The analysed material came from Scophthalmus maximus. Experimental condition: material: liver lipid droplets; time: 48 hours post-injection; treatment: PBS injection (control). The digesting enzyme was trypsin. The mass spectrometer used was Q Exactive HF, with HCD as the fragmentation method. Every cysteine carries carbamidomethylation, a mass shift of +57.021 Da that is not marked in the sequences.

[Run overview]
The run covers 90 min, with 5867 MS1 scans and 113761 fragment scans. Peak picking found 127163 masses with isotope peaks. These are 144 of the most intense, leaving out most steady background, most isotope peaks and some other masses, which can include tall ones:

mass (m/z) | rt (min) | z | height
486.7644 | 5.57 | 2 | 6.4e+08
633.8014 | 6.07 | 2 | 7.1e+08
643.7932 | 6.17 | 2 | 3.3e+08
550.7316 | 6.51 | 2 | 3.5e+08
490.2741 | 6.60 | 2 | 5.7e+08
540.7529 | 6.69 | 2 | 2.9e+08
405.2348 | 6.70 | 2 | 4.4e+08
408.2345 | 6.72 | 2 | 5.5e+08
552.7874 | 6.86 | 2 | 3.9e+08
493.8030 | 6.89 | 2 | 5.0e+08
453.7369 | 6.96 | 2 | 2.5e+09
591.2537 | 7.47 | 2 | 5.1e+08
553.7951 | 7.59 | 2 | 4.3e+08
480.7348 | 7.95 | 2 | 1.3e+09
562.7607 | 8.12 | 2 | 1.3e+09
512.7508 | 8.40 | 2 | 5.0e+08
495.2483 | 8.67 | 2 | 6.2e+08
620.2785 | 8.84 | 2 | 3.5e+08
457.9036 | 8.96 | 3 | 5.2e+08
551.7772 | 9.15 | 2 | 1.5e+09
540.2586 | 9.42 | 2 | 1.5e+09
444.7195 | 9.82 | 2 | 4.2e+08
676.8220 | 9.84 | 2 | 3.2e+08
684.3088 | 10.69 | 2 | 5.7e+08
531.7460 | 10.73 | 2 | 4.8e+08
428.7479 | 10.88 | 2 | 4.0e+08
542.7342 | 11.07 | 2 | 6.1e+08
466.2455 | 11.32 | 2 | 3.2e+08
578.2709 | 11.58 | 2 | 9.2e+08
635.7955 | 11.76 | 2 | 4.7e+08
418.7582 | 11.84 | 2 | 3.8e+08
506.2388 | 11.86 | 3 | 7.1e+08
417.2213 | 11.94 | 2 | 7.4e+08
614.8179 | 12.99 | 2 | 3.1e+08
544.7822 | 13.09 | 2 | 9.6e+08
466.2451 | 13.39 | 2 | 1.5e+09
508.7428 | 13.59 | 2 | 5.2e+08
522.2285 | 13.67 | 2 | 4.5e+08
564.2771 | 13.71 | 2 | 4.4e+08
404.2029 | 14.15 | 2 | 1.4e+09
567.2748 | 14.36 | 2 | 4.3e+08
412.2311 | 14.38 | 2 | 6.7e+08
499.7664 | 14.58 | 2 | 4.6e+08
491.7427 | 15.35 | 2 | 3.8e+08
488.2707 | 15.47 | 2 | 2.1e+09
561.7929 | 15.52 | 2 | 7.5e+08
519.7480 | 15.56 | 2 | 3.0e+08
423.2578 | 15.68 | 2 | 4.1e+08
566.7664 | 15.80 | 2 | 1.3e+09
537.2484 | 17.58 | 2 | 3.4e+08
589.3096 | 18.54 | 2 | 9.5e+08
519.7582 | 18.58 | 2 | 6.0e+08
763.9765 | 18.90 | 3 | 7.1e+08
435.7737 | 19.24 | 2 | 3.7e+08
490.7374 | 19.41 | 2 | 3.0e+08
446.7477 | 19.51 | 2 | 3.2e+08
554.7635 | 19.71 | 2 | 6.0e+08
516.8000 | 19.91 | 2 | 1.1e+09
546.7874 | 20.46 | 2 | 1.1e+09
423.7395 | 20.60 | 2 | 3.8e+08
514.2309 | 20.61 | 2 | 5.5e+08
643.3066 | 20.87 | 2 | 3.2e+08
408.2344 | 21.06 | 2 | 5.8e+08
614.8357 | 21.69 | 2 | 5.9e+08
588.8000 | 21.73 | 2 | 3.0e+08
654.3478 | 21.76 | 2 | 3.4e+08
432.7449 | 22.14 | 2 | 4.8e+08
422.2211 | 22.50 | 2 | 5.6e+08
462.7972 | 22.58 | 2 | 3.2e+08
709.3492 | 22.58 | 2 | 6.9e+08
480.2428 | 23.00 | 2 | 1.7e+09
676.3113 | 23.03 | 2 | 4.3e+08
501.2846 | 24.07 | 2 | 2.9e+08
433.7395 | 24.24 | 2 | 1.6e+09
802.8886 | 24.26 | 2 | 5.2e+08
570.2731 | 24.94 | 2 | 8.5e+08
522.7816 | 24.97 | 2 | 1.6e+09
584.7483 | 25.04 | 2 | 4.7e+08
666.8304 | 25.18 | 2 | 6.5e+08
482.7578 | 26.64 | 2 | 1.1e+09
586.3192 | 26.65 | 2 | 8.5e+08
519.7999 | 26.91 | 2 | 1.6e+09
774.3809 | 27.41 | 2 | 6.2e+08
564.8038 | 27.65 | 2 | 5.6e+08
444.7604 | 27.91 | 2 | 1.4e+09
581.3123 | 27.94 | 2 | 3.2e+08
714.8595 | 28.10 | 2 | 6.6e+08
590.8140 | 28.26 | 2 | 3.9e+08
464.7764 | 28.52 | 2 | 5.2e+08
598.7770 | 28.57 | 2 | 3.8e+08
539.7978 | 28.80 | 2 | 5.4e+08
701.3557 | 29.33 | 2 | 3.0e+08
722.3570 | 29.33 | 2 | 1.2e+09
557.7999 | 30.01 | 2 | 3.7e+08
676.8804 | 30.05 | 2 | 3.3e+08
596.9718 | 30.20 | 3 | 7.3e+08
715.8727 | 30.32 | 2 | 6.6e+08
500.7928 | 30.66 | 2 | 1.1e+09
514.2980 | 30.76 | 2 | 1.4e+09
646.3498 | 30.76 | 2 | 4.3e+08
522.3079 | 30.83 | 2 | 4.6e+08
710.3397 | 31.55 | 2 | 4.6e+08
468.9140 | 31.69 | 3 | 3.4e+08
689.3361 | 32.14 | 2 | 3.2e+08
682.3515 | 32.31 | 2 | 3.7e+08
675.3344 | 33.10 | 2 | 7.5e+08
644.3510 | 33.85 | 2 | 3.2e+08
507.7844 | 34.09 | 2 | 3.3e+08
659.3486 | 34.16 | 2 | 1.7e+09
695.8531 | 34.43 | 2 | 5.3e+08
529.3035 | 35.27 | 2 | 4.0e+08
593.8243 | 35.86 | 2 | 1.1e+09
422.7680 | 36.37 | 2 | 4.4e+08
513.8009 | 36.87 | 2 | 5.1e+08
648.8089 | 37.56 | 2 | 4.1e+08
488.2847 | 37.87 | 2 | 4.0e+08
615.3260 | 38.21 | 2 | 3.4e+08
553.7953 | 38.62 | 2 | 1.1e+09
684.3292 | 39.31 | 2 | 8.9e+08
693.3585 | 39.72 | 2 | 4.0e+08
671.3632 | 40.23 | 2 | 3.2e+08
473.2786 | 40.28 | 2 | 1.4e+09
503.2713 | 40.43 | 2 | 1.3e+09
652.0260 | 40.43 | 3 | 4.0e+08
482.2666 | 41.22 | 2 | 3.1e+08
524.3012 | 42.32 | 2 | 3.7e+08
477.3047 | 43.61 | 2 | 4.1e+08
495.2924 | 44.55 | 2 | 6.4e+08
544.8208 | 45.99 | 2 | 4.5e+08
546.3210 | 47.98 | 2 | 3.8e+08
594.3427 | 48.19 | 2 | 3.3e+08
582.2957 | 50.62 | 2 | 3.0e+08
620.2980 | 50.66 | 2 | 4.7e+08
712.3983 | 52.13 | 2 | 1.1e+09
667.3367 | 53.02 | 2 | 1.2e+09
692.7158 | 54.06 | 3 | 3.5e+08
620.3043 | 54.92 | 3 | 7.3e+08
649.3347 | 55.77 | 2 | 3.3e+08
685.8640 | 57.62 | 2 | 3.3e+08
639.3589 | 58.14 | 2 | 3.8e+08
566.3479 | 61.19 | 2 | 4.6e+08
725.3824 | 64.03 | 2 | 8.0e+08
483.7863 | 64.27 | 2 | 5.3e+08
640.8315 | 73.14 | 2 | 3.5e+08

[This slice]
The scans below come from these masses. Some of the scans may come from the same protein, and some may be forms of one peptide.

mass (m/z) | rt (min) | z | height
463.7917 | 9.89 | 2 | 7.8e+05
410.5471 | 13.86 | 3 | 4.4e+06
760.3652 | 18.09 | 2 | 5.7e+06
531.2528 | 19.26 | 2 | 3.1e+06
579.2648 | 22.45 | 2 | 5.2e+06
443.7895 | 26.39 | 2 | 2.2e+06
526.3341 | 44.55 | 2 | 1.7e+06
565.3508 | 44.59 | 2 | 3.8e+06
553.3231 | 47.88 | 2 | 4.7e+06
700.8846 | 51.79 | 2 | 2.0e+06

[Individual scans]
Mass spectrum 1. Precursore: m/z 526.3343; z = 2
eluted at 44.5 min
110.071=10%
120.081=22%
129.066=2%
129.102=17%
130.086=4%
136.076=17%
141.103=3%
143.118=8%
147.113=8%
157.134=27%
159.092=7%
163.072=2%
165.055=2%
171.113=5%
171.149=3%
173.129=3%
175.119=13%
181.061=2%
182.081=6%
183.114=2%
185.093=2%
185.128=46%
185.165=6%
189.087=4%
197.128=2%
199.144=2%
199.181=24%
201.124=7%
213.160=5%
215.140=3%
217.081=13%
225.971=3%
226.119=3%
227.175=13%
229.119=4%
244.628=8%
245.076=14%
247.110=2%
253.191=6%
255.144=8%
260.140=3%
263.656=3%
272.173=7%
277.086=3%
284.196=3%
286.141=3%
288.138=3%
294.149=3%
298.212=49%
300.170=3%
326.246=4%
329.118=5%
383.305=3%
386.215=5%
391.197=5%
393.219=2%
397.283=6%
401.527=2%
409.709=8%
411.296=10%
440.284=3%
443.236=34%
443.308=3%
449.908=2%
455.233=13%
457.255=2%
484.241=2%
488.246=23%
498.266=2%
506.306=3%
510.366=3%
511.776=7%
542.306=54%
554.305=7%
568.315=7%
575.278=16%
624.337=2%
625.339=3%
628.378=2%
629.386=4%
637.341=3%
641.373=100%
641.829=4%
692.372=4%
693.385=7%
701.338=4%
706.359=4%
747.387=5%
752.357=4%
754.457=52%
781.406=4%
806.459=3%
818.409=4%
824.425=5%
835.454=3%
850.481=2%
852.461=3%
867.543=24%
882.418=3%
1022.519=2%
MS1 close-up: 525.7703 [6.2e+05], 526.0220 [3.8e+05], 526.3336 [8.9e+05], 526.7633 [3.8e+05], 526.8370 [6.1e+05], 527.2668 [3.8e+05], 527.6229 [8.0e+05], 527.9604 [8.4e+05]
Top hit: ALLIVVGNPR (confidence 99%)
Protein: RNA helicase (A0A8D3DNA1)
Identified fragments: a2+ = 157.134, internal VV-CO = 171.149, y1+ = 175.119, b2+ = 185.128, internal IV-CO = 185.165, internal VV = 199.144, internal LL-CO = 199.181, internal IV = 213.160, internal LL = 227.175, y2-NH3+ = 255.144, y2+ = 272.173, b3+ = 298.212, internal LIV = 326.246, y3+ = 386.215, b4+ = 411.296, y4+ = 443.236, b5+ = 510.366, y5+ = 542.306, y6+ = 641.373, y7+ = 754.457, y8+ = 867.543

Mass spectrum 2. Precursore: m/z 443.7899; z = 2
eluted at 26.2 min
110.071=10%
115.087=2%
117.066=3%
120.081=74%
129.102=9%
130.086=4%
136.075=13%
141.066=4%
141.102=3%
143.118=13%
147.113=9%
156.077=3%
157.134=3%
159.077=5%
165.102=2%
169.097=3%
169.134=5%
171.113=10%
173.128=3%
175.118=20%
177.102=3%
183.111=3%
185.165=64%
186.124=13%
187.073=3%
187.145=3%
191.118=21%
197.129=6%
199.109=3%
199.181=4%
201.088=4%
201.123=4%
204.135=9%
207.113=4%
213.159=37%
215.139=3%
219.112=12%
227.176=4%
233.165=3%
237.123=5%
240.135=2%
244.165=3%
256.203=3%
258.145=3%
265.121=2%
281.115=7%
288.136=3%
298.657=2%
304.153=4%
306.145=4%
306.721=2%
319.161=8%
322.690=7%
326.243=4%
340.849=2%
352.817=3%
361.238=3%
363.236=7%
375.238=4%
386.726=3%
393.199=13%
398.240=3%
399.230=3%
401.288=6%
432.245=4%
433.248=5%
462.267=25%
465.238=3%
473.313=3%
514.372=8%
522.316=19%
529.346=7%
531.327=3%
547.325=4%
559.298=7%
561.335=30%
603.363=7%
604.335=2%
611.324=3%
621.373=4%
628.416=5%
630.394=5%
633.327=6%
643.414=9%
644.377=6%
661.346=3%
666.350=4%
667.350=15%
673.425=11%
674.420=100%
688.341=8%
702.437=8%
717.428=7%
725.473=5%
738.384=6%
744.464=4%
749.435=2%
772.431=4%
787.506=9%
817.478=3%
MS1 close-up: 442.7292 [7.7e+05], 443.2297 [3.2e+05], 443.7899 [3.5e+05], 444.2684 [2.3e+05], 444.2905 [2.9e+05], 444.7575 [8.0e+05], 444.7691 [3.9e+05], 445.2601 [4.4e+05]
Top hit: VILVSTVR (confidence 99%)
Protein: RNA helicase (A0A8D3DNA1)
Identified fragments: y1+ = 175.118, a2+ = 185.165, b2+ = 213.159, b3+ = 326.243, y3+ = 375.238, y4+ = 462.267, y5+ = 561.335, y6+ = 674.420, y7+ = 787.506

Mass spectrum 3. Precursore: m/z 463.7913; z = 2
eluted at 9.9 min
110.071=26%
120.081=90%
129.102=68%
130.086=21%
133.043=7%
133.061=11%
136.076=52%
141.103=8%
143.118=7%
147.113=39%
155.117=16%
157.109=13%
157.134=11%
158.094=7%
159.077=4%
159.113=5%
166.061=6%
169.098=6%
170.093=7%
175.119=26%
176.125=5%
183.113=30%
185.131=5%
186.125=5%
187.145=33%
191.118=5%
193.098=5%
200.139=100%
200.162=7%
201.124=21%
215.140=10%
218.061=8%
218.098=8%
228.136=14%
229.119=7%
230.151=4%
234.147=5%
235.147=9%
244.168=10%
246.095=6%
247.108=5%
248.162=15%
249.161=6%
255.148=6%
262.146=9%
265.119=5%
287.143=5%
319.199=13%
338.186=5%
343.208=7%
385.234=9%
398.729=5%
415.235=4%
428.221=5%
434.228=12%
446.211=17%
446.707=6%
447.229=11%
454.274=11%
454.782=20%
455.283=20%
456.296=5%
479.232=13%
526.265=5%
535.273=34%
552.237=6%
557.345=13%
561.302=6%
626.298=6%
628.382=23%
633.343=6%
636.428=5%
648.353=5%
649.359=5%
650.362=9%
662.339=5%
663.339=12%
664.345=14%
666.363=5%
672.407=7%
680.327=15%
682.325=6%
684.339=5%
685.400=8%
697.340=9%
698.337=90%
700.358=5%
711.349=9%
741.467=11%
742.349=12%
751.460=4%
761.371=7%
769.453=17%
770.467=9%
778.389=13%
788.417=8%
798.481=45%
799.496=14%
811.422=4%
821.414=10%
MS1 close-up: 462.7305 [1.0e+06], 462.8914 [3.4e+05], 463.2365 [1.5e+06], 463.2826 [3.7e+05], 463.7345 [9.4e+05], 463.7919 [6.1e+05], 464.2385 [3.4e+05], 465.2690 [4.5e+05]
Top hit: KGLATIAPR (confidence 99%)
Protein: RNA helicase (A0A8D3DNA1)
Identified fragments: y1-H2O+ = 157.109, y1-NH3+ = 158.094, b2-NH3+ = 169.098, y1+ = 175.119, y1+ isotope = 176.125, b2+ = 186.125, y2-NH3+ = 255.148, y3+ = 343.208, b5-NH3+ = 454.274, precursor-H2O++ = 454.782, precursor-NH3++ = 455.283, y4+ = 456.296, y5+ = 557.345, y6+ = 628.382, y7+ = 741.467, y8+ = 798.481
Likely also present: NLYTDATK (2+), giving y1+ = 147.113, b2+ = 228.136, y2+ = 248.162, y3+ = 319.199, y4+ = 434.228, y5+ = 535.273, y6+ = 698.337, y7+ = 811.422

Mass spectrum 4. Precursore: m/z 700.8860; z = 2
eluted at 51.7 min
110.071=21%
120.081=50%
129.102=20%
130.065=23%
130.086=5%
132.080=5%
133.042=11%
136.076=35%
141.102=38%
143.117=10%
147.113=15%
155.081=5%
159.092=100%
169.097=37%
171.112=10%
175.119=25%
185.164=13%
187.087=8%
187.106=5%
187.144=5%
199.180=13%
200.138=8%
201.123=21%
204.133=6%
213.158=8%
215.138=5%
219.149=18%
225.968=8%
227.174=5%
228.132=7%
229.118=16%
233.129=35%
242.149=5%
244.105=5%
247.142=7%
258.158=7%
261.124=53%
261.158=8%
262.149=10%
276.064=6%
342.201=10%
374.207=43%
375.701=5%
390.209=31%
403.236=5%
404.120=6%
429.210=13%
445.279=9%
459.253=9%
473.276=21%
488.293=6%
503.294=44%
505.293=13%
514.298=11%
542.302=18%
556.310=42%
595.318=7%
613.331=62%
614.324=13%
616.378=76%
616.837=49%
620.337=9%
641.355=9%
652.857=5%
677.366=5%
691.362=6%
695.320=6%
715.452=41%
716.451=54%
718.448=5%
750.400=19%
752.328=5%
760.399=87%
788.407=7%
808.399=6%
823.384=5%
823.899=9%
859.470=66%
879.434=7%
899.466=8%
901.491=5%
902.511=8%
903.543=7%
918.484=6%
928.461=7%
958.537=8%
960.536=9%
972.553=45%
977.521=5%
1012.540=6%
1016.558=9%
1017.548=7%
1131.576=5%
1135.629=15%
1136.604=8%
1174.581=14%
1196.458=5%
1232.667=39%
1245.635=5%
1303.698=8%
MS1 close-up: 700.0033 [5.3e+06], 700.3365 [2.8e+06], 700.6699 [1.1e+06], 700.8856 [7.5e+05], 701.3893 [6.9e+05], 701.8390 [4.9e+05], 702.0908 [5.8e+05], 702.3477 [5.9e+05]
Top hit: PAPYLVFGPPGTGK (confidence 99%)
Protein: RNA helicase (A0A8D3DNA1)
Identified fragments: imm(F) = 120.081, y1-H2O+ = 129.102, y1-NH3+ = 130.086, imm(Y) = 136.076, a2+ = 141.102, y1+ = 147.113, b2+ = 169.097, y2-NH3+ = 187.106, y2+ = 204.133, internal PYL = 374.207, b4+ = 429.210, y5+ = 459.253, internal PYLV = 473.276, b5+ = 542.302, y6+ = 556.310, y7-H2O+ = 595.318, y7+ = 613.331, y12++ = 616.837, b6+ = 641.355, internal PYLVFG = 677.366, y8+ = 760.399, y9+ = 859.470, y10+ = 972.553, y11+ = 1135.629, y12+ = 1232.667, y13+ = 1303.698

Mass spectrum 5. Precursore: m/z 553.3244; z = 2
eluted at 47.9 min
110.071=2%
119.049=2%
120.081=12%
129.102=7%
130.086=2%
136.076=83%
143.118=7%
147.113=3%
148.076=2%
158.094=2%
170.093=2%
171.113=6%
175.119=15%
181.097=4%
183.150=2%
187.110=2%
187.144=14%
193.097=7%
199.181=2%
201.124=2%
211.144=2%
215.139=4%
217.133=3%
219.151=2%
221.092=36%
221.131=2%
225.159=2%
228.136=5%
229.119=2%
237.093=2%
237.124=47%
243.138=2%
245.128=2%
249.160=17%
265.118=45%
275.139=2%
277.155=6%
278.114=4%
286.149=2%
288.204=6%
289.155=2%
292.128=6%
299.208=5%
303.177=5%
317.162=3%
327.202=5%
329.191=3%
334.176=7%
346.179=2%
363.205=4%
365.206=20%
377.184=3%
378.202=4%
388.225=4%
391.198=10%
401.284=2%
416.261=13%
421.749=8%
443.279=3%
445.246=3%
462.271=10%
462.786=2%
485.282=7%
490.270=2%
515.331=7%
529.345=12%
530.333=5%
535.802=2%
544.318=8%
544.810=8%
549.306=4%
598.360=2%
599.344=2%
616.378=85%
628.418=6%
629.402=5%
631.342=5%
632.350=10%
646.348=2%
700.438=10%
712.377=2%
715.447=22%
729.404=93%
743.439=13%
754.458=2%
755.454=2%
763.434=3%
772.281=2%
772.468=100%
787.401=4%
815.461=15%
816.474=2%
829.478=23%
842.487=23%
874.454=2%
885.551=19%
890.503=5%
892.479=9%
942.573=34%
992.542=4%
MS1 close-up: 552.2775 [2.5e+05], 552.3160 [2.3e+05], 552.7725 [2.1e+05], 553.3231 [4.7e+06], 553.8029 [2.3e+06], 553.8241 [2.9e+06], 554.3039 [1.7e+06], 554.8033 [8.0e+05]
Top hit: YGLGVSLLQR (confidence 99%)
Protein: RNA helicase (A0A8D3DNA1)
Identified fragments: imm(Y) = 136.076, internal GL-CO = 143.118, y1-NH3+ = 158.094, internal GL = 171.113, y1+ = 175.119, internal VS = 187.110, a2+ = 193.097, internal SL = 201.124, b2+ = 221.092, internal GLG = 228.136, y2-NH3+ = 286.149, y2+ = 303.177, internal GLGV = 327.202, b3+ = 334.176, a4+ = 363.205, b4+ = 391.198, y3+ = 416.261, y8++ = 443.279, a5+ = 462.271, y9-H2O++ = 462.786, b5+ = 490.270, y4+ = 529.345, precursor-H2O++ = 544.318, precursor-NH3++ = 544.810, y5+ = 616.378, y6+ = 715.447, y7-H2O+ = 754.458, y7+ = 772.468, y8+ = 885.551, y9+ = 942.573

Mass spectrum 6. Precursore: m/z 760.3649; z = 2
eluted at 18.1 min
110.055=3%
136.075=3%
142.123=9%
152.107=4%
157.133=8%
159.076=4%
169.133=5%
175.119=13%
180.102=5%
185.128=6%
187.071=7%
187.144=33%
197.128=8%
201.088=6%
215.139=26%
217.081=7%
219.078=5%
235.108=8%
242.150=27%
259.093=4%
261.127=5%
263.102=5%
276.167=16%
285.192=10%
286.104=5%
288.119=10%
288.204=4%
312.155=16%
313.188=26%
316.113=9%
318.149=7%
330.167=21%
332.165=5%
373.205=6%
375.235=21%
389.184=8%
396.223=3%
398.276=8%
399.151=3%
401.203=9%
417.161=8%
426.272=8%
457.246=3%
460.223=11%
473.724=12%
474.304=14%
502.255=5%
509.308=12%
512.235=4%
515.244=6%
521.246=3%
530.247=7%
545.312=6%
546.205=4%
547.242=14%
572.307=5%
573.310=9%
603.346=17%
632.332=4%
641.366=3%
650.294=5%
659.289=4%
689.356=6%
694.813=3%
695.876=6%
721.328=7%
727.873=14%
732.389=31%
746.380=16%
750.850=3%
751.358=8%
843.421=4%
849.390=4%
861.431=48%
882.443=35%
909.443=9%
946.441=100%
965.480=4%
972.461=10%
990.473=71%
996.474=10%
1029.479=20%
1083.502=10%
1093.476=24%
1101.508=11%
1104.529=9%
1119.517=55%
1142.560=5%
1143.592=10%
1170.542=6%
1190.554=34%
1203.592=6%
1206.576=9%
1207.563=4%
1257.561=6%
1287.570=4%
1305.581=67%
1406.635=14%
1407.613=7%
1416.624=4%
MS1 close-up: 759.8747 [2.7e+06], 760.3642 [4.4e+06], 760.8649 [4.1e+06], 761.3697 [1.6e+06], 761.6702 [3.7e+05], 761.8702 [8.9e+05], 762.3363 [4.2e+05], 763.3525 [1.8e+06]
Top hit: LTDAEEEEEVVTR (confidence 90%)
Protein: RNA helicase (A0A8D3DNA1)
Identified fragments: internal DA-CO = 159.076, y1+ = 175.119, internal DA = 187.071, a2+ = 187.144, b2-H2O+ = 197.128, internal AE = 201.088, b2+ = 215.139, internal TD = 217.081, internal EE = 259.093, y2+ = 276.167, internal TDA = 288.119, b3-H2O+ = 312.155, internal DAE = 316.113, b3+ = 330.167, y3+ = 375.235, b4+ = 401.203, internal TDAE = 417.161, y4+ = 474.304, b5-H2O+ = 512.235, b5+ = 530.247, y5+ = 603.346, b6+ = 659.289, y12-H2O++ = 694.813, y6+ = 732.389, precursor-H2O++ = 751.358, y7-H2O+ = 843.421, y7+ = 861.431, y8-H2O+ = 972.461, y8+ = 990.473, y9-H2O+ = 1101.508, y9+ = 1119.517, y10+ = 1190.554, y11-H2O+ = 1287.570, y11+ = 1305.581, y12+ = 1406.635

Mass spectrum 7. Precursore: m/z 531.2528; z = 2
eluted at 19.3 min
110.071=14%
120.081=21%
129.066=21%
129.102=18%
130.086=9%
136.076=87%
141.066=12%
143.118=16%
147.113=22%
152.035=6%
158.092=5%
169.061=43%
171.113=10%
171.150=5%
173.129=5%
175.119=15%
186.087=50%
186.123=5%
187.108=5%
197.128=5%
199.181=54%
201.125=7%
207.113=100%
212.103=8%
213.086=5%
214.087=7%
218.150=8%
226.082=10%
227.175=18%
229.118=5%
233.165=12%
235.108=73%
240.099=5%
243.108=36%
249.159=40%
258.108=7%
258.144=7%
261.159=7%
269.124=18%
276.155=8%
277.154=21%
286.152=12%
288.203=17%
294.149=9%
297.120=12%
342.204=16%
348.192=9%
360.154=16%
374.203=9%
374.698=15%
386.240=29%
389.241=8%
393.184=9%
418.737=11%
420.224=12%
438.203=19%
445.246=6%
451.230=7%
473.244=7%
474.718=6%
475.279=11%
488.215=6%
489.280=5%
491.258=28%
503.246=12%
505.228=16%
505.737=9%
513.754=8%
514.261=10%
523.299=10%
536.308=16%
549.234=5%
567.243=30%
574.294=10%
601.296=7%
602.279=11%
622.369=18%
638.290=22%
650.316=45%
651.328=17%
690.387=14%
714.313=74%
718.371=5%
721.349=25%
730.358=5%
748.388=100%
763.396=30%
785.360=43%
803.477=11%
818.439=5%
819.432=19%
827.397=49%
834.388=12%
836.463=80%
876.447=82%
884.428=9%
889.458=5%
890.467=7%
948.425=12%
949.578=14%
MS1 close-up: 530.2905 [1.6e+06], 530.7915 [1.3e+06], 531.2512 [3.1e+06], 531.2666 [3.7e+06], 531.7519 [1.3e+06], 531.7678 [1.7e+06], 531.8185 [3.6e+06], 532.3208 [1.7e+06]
Top hit: AYIFEGSM(+15.99)K (confidence 99%)
Protein: Putative vacuolar ATPase assembly integral membrane protein vma21-like (SMAX5B_019167, A0A2U9C6T6)
Identified fragments: imm(F) = 120.081, y1-H2O+ = 129.102, y1-NH3+ = 130.086, imm(Y) = 136.076, y1+ = 147.113, a2+ = 207.113, b2+ = 235.108, y2+ = 294.149, b3+ = 348.192, y4-CH4SO+ = 374.203, y4+ = 438.203, y5-CH4SO+ = 503.246, y5-H2O+ = 549.234, y5+ = 567.243, y6-CH4SO+ = 650.316, y6+ = 714.313, y7-CH4SO+ = 763.396, y7+ = 827.397
Likely also present: IYFM(+15.99)AGTSR (2+), giving y1+ = 175.119, b2+ = 277.154, y4+ = 420.224, y5+ = 491.258, y6+ = 638.290, y7+ = 785.360, y8+ = 948.425

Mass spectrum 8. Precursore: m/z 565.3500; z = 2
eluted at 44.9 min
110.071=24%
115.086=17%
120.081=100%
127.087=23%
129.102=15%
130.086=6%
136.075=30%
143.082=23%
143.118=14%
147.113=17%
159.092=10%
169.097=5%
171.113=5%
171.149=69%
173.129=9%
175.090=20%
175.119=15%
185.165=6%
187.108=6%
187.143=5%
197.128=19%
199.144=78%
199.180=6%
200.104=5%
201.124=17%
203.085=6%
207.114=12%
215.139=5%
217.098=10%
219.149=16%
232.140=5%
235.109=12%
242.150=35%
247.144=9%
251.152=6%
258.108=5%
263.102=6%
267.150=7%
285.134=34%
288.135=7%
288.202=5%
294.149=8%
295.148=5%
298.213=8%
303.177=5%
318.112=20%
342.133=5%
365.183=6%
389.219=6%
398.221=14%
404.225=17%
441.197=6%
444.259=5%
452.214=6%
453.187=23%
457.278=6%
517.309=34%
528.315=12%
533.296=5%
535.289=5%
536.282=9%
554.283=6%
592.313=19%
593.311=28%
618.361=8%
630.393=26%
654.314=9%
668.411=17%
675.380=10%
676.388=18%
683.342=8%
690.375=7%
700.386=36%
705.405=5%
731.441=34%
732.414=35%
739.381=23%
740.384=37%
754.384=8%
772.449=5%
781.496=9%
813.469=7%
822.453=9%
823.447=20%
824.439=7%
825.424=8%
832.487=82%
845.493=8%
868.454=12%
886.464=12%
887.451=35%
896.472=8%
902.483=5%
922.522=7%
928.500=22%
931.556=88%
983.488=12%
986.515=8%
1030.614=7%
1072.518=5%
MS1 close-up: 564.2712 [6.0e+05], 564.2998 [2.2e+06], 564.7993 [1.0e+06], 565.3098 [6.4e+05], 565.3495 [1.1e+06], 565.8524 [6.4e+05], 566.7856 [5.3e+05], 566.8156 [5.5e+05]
Top hit: VVVTTLLTAGR (confidence 99%)
Protein: RNA helicase (A0A8D3DNA1)
Identified fragments: a2+ = 171.149, y1+ = 175.119, b2+ = 199.144, y2+ = 232.140, b3+ = 298.213, y3+ = 303.177, y4+ = 404.225, y9-H2O++ = 457.278, y5+ = 517.309, y6+ = 630.393, y7+ = 731.441, y8+ = 832.487, y9+ = 931.556
Likely also present: AAVFFGGLAM(+15.99)K (2+), giving b2+ = 143.082, y1+ = 147.113, b3+ = 242.150, y2+ = 294.149, y3+ = 365.183, b4+ = 389.219, y5+ = 535.289, y6+ = 592.313, b6+ = 593.311, y7+ = 739.381

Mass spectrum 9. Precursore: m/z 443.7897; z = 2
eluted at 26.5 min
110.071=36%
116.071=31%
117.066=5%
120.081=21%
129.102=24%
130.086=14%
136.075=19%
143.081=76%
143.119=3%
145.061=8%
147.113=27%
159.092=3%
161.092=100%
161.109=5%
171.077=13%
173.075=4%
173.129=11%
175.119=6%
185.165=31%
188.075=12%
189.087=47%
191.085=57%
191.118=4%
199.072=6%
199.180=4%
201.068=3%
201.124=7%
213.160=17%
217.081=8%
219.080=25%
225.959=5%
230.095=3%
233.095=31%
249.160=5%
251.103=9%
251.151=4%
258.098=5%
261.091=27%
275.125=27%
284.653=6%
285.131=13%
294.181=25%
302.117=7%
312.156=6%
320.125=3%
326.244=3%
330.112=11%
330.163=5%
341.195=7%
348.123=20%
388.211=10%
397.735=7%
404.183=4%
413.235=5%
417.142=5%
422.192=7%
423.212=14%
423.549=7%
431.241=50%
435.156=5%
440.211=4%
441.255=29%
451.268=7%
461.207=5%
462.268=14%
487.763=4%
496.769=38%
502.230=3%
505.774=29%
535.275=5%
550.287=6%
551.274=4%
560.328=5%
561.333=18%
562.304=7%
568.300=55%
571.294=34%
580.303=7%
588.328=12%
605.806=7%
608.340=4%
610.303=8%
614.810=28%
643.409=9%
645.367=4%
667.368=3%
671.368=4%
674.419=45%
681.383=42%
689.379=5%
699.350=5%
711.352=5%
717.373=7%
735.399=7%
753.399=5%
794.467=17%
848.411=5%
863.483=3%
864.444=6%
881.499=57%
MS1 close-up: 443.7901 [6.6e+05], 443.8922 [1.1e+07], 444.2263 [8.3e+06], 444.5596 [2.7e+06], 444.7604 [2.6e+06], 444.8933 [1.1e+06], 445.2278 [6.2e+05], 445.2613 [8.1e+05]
The same precursor as scan 2 and at about the same time. Recurring here: scan 2's b2+, b3+, y1+, y4+, y5+ and y6+.
Top hit: VILVSTVR (confidence 90%)
Protein: RNA helicase (A0A8D3DNA1)
Identified fragments: y1+ = 175.119, a2+ = 185.165, b2+ = 213.160, b3+ = 326.244, y4+ = 462.268, y5+ = 561.333, y6+ = 674.419
Likely also present: TSMESLIHHFK (3+), giving y1+ = 147.113, b2+ = 189.087, y2+ = 294.181, b3+ = 320.125, y3+ = 431.241, y4+ = 568.300, y5+ = 681.383, y6+ = 794.467, y7+ = 881.499

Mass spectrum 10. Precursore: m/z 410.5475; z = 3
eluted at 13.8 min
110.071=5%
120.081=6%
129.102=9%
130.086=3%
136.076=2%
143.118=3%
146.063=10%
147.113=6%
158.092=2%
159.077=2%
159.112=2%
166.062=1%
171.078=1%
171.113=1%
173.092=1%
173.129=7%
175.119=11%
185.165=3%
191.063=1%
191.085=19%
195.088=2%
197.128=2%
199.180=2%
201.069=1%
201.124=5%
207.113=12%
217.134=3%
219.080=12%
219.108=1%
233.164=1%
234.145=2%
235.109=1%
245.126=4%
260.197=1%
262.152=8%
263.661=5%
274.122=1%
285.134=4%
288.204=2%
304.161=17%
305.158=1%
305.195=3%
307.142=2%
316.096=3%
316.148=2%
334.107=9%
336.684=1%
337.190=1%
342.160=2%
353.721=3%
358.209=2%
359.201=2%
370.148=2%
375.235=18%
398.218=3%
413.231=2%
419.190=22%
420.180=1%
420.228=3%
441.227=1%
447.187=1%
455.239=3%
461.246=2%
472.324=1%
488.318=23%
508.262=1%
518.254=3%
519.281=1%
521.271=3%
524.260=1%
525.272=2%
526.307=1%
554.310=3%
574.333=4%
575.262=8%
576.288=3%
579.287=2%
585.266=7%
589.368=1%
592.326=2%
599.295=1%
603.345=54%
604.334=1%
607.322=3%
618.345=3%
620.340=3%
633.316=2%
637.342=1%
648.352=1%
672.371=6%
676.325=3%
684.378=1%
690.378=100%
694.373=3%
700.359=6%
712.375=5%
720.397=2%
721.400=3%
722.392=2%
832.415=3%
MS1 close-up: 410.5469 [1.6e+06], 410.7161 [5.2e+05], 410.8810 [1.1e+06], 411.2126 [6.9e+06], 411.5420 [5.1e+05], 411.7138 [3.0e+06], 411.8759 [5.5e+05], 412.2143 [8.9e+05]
Top hit: IFHGVTGVDER (confidence 99%)
Protein: RNA helicase (A0A8D3DNA1)
Identified fragments: imm(H) = 110.071, imm(F) = 120.081, y1-NH3+ = 158.092, y1+ = 175.119, a2+ = 233.164, y2+ = 304.161, b3+ = 398.218, y3+ = 419.190, b4+ = 455.239, y4+ = 518.254, b5+ = 554.310, b6-H2O+ = 637.342, y6+ = 676.325, a7+ = 684.378, b7-H2O+ = 694.373, b7+ = 712.375, y8+ = 832.415

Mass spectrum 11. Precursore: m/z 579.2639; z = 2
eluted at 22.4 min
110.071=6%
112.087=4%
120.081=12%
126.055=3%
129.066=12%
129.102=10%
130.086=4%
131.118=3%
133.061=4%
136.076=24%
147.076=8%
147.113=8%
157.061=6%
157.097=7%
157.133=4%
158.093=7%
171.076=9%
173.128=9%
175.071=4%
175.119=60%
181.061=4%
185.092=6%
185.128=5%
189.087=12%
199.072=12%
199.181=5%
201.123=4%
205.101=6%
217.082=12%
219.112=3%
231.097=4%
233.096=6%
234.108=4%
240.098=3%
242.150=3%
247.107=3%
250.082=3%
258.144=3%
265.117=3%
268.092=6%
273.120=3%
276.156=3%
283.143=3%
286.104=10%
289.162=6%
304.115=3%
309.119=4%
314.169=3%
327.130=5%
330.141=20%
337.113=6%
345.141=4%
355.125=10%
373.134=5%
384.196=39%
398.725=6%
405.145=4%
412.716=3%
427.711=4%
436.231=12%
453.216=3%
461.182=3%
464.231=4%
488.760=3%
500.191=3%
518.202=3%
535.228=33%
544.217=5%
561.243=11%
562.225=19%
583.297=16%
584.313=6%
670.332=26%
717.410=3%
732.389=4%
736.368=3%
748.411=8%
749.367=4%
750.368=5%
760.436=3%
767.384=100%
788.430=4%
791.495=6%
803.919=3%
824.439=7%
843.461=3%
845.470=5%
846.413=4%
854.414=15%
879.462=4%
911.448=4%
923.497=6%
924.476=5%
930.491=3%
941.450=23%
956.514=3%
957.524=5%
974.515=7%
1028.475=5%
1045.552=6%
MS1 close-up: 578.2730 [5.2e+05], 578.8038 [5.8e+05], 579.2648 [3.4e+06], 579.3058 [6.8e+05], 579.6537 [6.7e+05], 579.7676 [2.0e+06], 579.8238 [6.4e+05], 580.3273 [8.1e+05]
Top hit: ESSSPSFFNR (confidence 99%)
Protein: RNA helicase (A0A8D3DNA1)
Identified fragments: imm(R-NH3) = 112.087, imm(F) = 120.081, internal SS-CO = 147.076, internal SS-H2O = 157.061, internal SP-CO = 157.097, y1-NH3+ = 158.093, internal SS = 175.071, y1+ = 175.119, internal SP = 185.092, a2+ = 189.087, b2-H2O+ = 199.072, b2+ = 217.082, b3-H2O+ = 286.104, y2+ = 289.162, b3+ = 304.115, b4-H2O+ = 373.134, y6++ = 384.196, y7++ = 427.711, y3+ = 436.231, y4+ = 583.297, y5+ = 670.332, y6-H2O+ = 749.367, y6+ = 767.384, y7+ = 854.414, y8+ = 941.450, y9+ = 1028.475

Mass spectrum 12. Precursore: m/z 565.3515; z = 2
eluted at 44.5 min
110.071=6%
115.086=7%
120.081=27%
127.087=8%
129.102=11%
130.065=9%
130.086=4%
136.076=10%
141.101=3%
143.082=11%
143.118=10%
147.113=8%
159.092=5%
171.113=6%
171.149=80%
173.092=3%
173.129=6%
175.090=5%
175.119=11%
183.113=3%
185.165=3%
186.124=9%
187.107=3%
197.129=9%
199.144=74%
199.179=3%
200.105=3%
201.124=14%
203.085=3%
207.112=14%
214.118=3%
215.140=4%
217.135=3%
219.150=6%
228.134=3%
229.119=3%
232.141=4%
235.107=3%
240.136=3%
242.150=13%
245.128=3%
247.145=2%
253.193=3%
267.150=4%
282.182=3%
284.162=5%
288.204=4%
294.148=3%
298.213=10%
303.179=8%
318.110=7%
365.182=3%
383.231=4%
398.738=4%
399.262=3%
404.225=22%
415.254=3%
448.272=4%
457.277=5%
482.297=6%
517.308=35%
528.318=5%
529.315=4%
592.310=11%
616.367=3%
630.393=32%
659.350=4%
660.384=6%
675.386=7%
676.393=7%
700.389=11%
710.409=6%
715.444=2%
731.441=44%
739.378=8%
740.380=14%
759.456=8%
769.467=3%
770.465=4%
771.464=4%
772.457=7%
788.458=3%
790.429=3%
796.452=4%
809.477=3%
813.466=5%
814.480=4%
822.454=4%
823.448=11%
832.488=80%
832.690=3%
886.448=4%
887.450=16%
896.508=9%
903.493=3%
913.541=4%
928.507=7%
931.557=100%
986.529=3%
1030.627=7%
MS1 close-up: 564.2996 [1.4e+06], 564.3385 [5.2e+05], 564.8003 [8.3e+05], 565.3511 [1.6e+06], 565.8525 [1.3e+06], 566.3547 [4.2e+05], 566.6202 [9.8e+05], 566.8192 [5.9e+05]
The same precursor as scan 8 and at about the same time. Shared peaks include that scan's y2+, y3+, y4+, y5+, y6+, y7+, y8+ and y9+.
Top hit: VVVTTLLTAGR (confidence 99%)
Protein: RNA helicase (A0A8D3DNA1)
Identified fragments: a2+ = 171.149, internal TA = 173.092, internal VT-CO = 173.129, y1+ = 175.119, internal VT-H2O = 183.113, internal TL-H2O = 197.129, b2+ = 199.144, internal VT = 201.124, internal TL = 215.140, y2+ = 232.141, b3+ = 298.213, y3+ = 303.179, b4+ = 399.262, y4+ = 404.225, internal VTTL = 415.254, y9-H2O++ = 457.277, b5-H2O+ = 482.297, y5+ = 517.308, y6+ = 630.393, y7+ = 731.441, y8-H2O+ = 814.480, y8+ = 832.488, y9-H2O+ = 913.541, y9+ = 931.557, y10+ = 1030.627
Likely also present: AAVFFGGLAM(+15.99)K (2+), giving b2+ = 143.082, y1+ = 147.113, b3+ = 242.150, y2+ = 294.148, y6+ = 592.310, y7+ = 739.378, y8+ = 886.448

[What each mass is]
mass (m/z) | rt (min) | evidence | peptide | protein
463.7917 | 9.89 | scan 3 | KGLATIAPR | RNA helicase (A0A8D3DNA1)
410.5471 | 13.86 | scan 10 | IFHGVTGVDER | RNA helicase (A0A8D3DNA1)
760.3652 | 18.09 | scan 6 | LTDAEEEEEVVTR | RNA helicase (A0A8D3DNA1)
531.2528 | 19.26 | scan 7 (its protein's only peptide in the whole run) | AYIFEGSM(+15.99)K | Putative vacuolar ATPase assembly integral membrane protein vma21-like (A0A2U9C6T6) (rests on one peptide)
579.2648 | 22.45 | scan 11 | ESSSPSFFNR | RNA helicase (A0A8D3DNA1)
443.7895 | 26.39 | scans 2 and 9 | VILVSTVR | RNA helicase (A0A8D3DNA1)
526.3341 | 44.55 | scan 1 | ALLIVVGNPR | RNA helicase (A0A8D3DNA1)
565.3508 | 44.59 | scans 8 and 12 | VVVTTLLTAGR | RNA helicase (A0A8D3DNA1)
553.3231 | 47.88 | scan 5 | YGLGVSLLQR | RNA helicase (A0A8D3DNA1)
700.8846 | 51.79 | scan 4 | PAPYLVFGPPGTGK | RNA helicase (A0A8D3DNA1)

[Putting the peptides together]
- Scans 1, 2, 3, 4, 5, 6, 8, 9, 10, 11 and 12: 9 peptides of RNA helicase (A0A8D3DNA1). These scans cover residues 533-546, 633-643, 706-715, 787-807, 827-835, 884-891, 923-932 and 958-970 of its 1234 residues.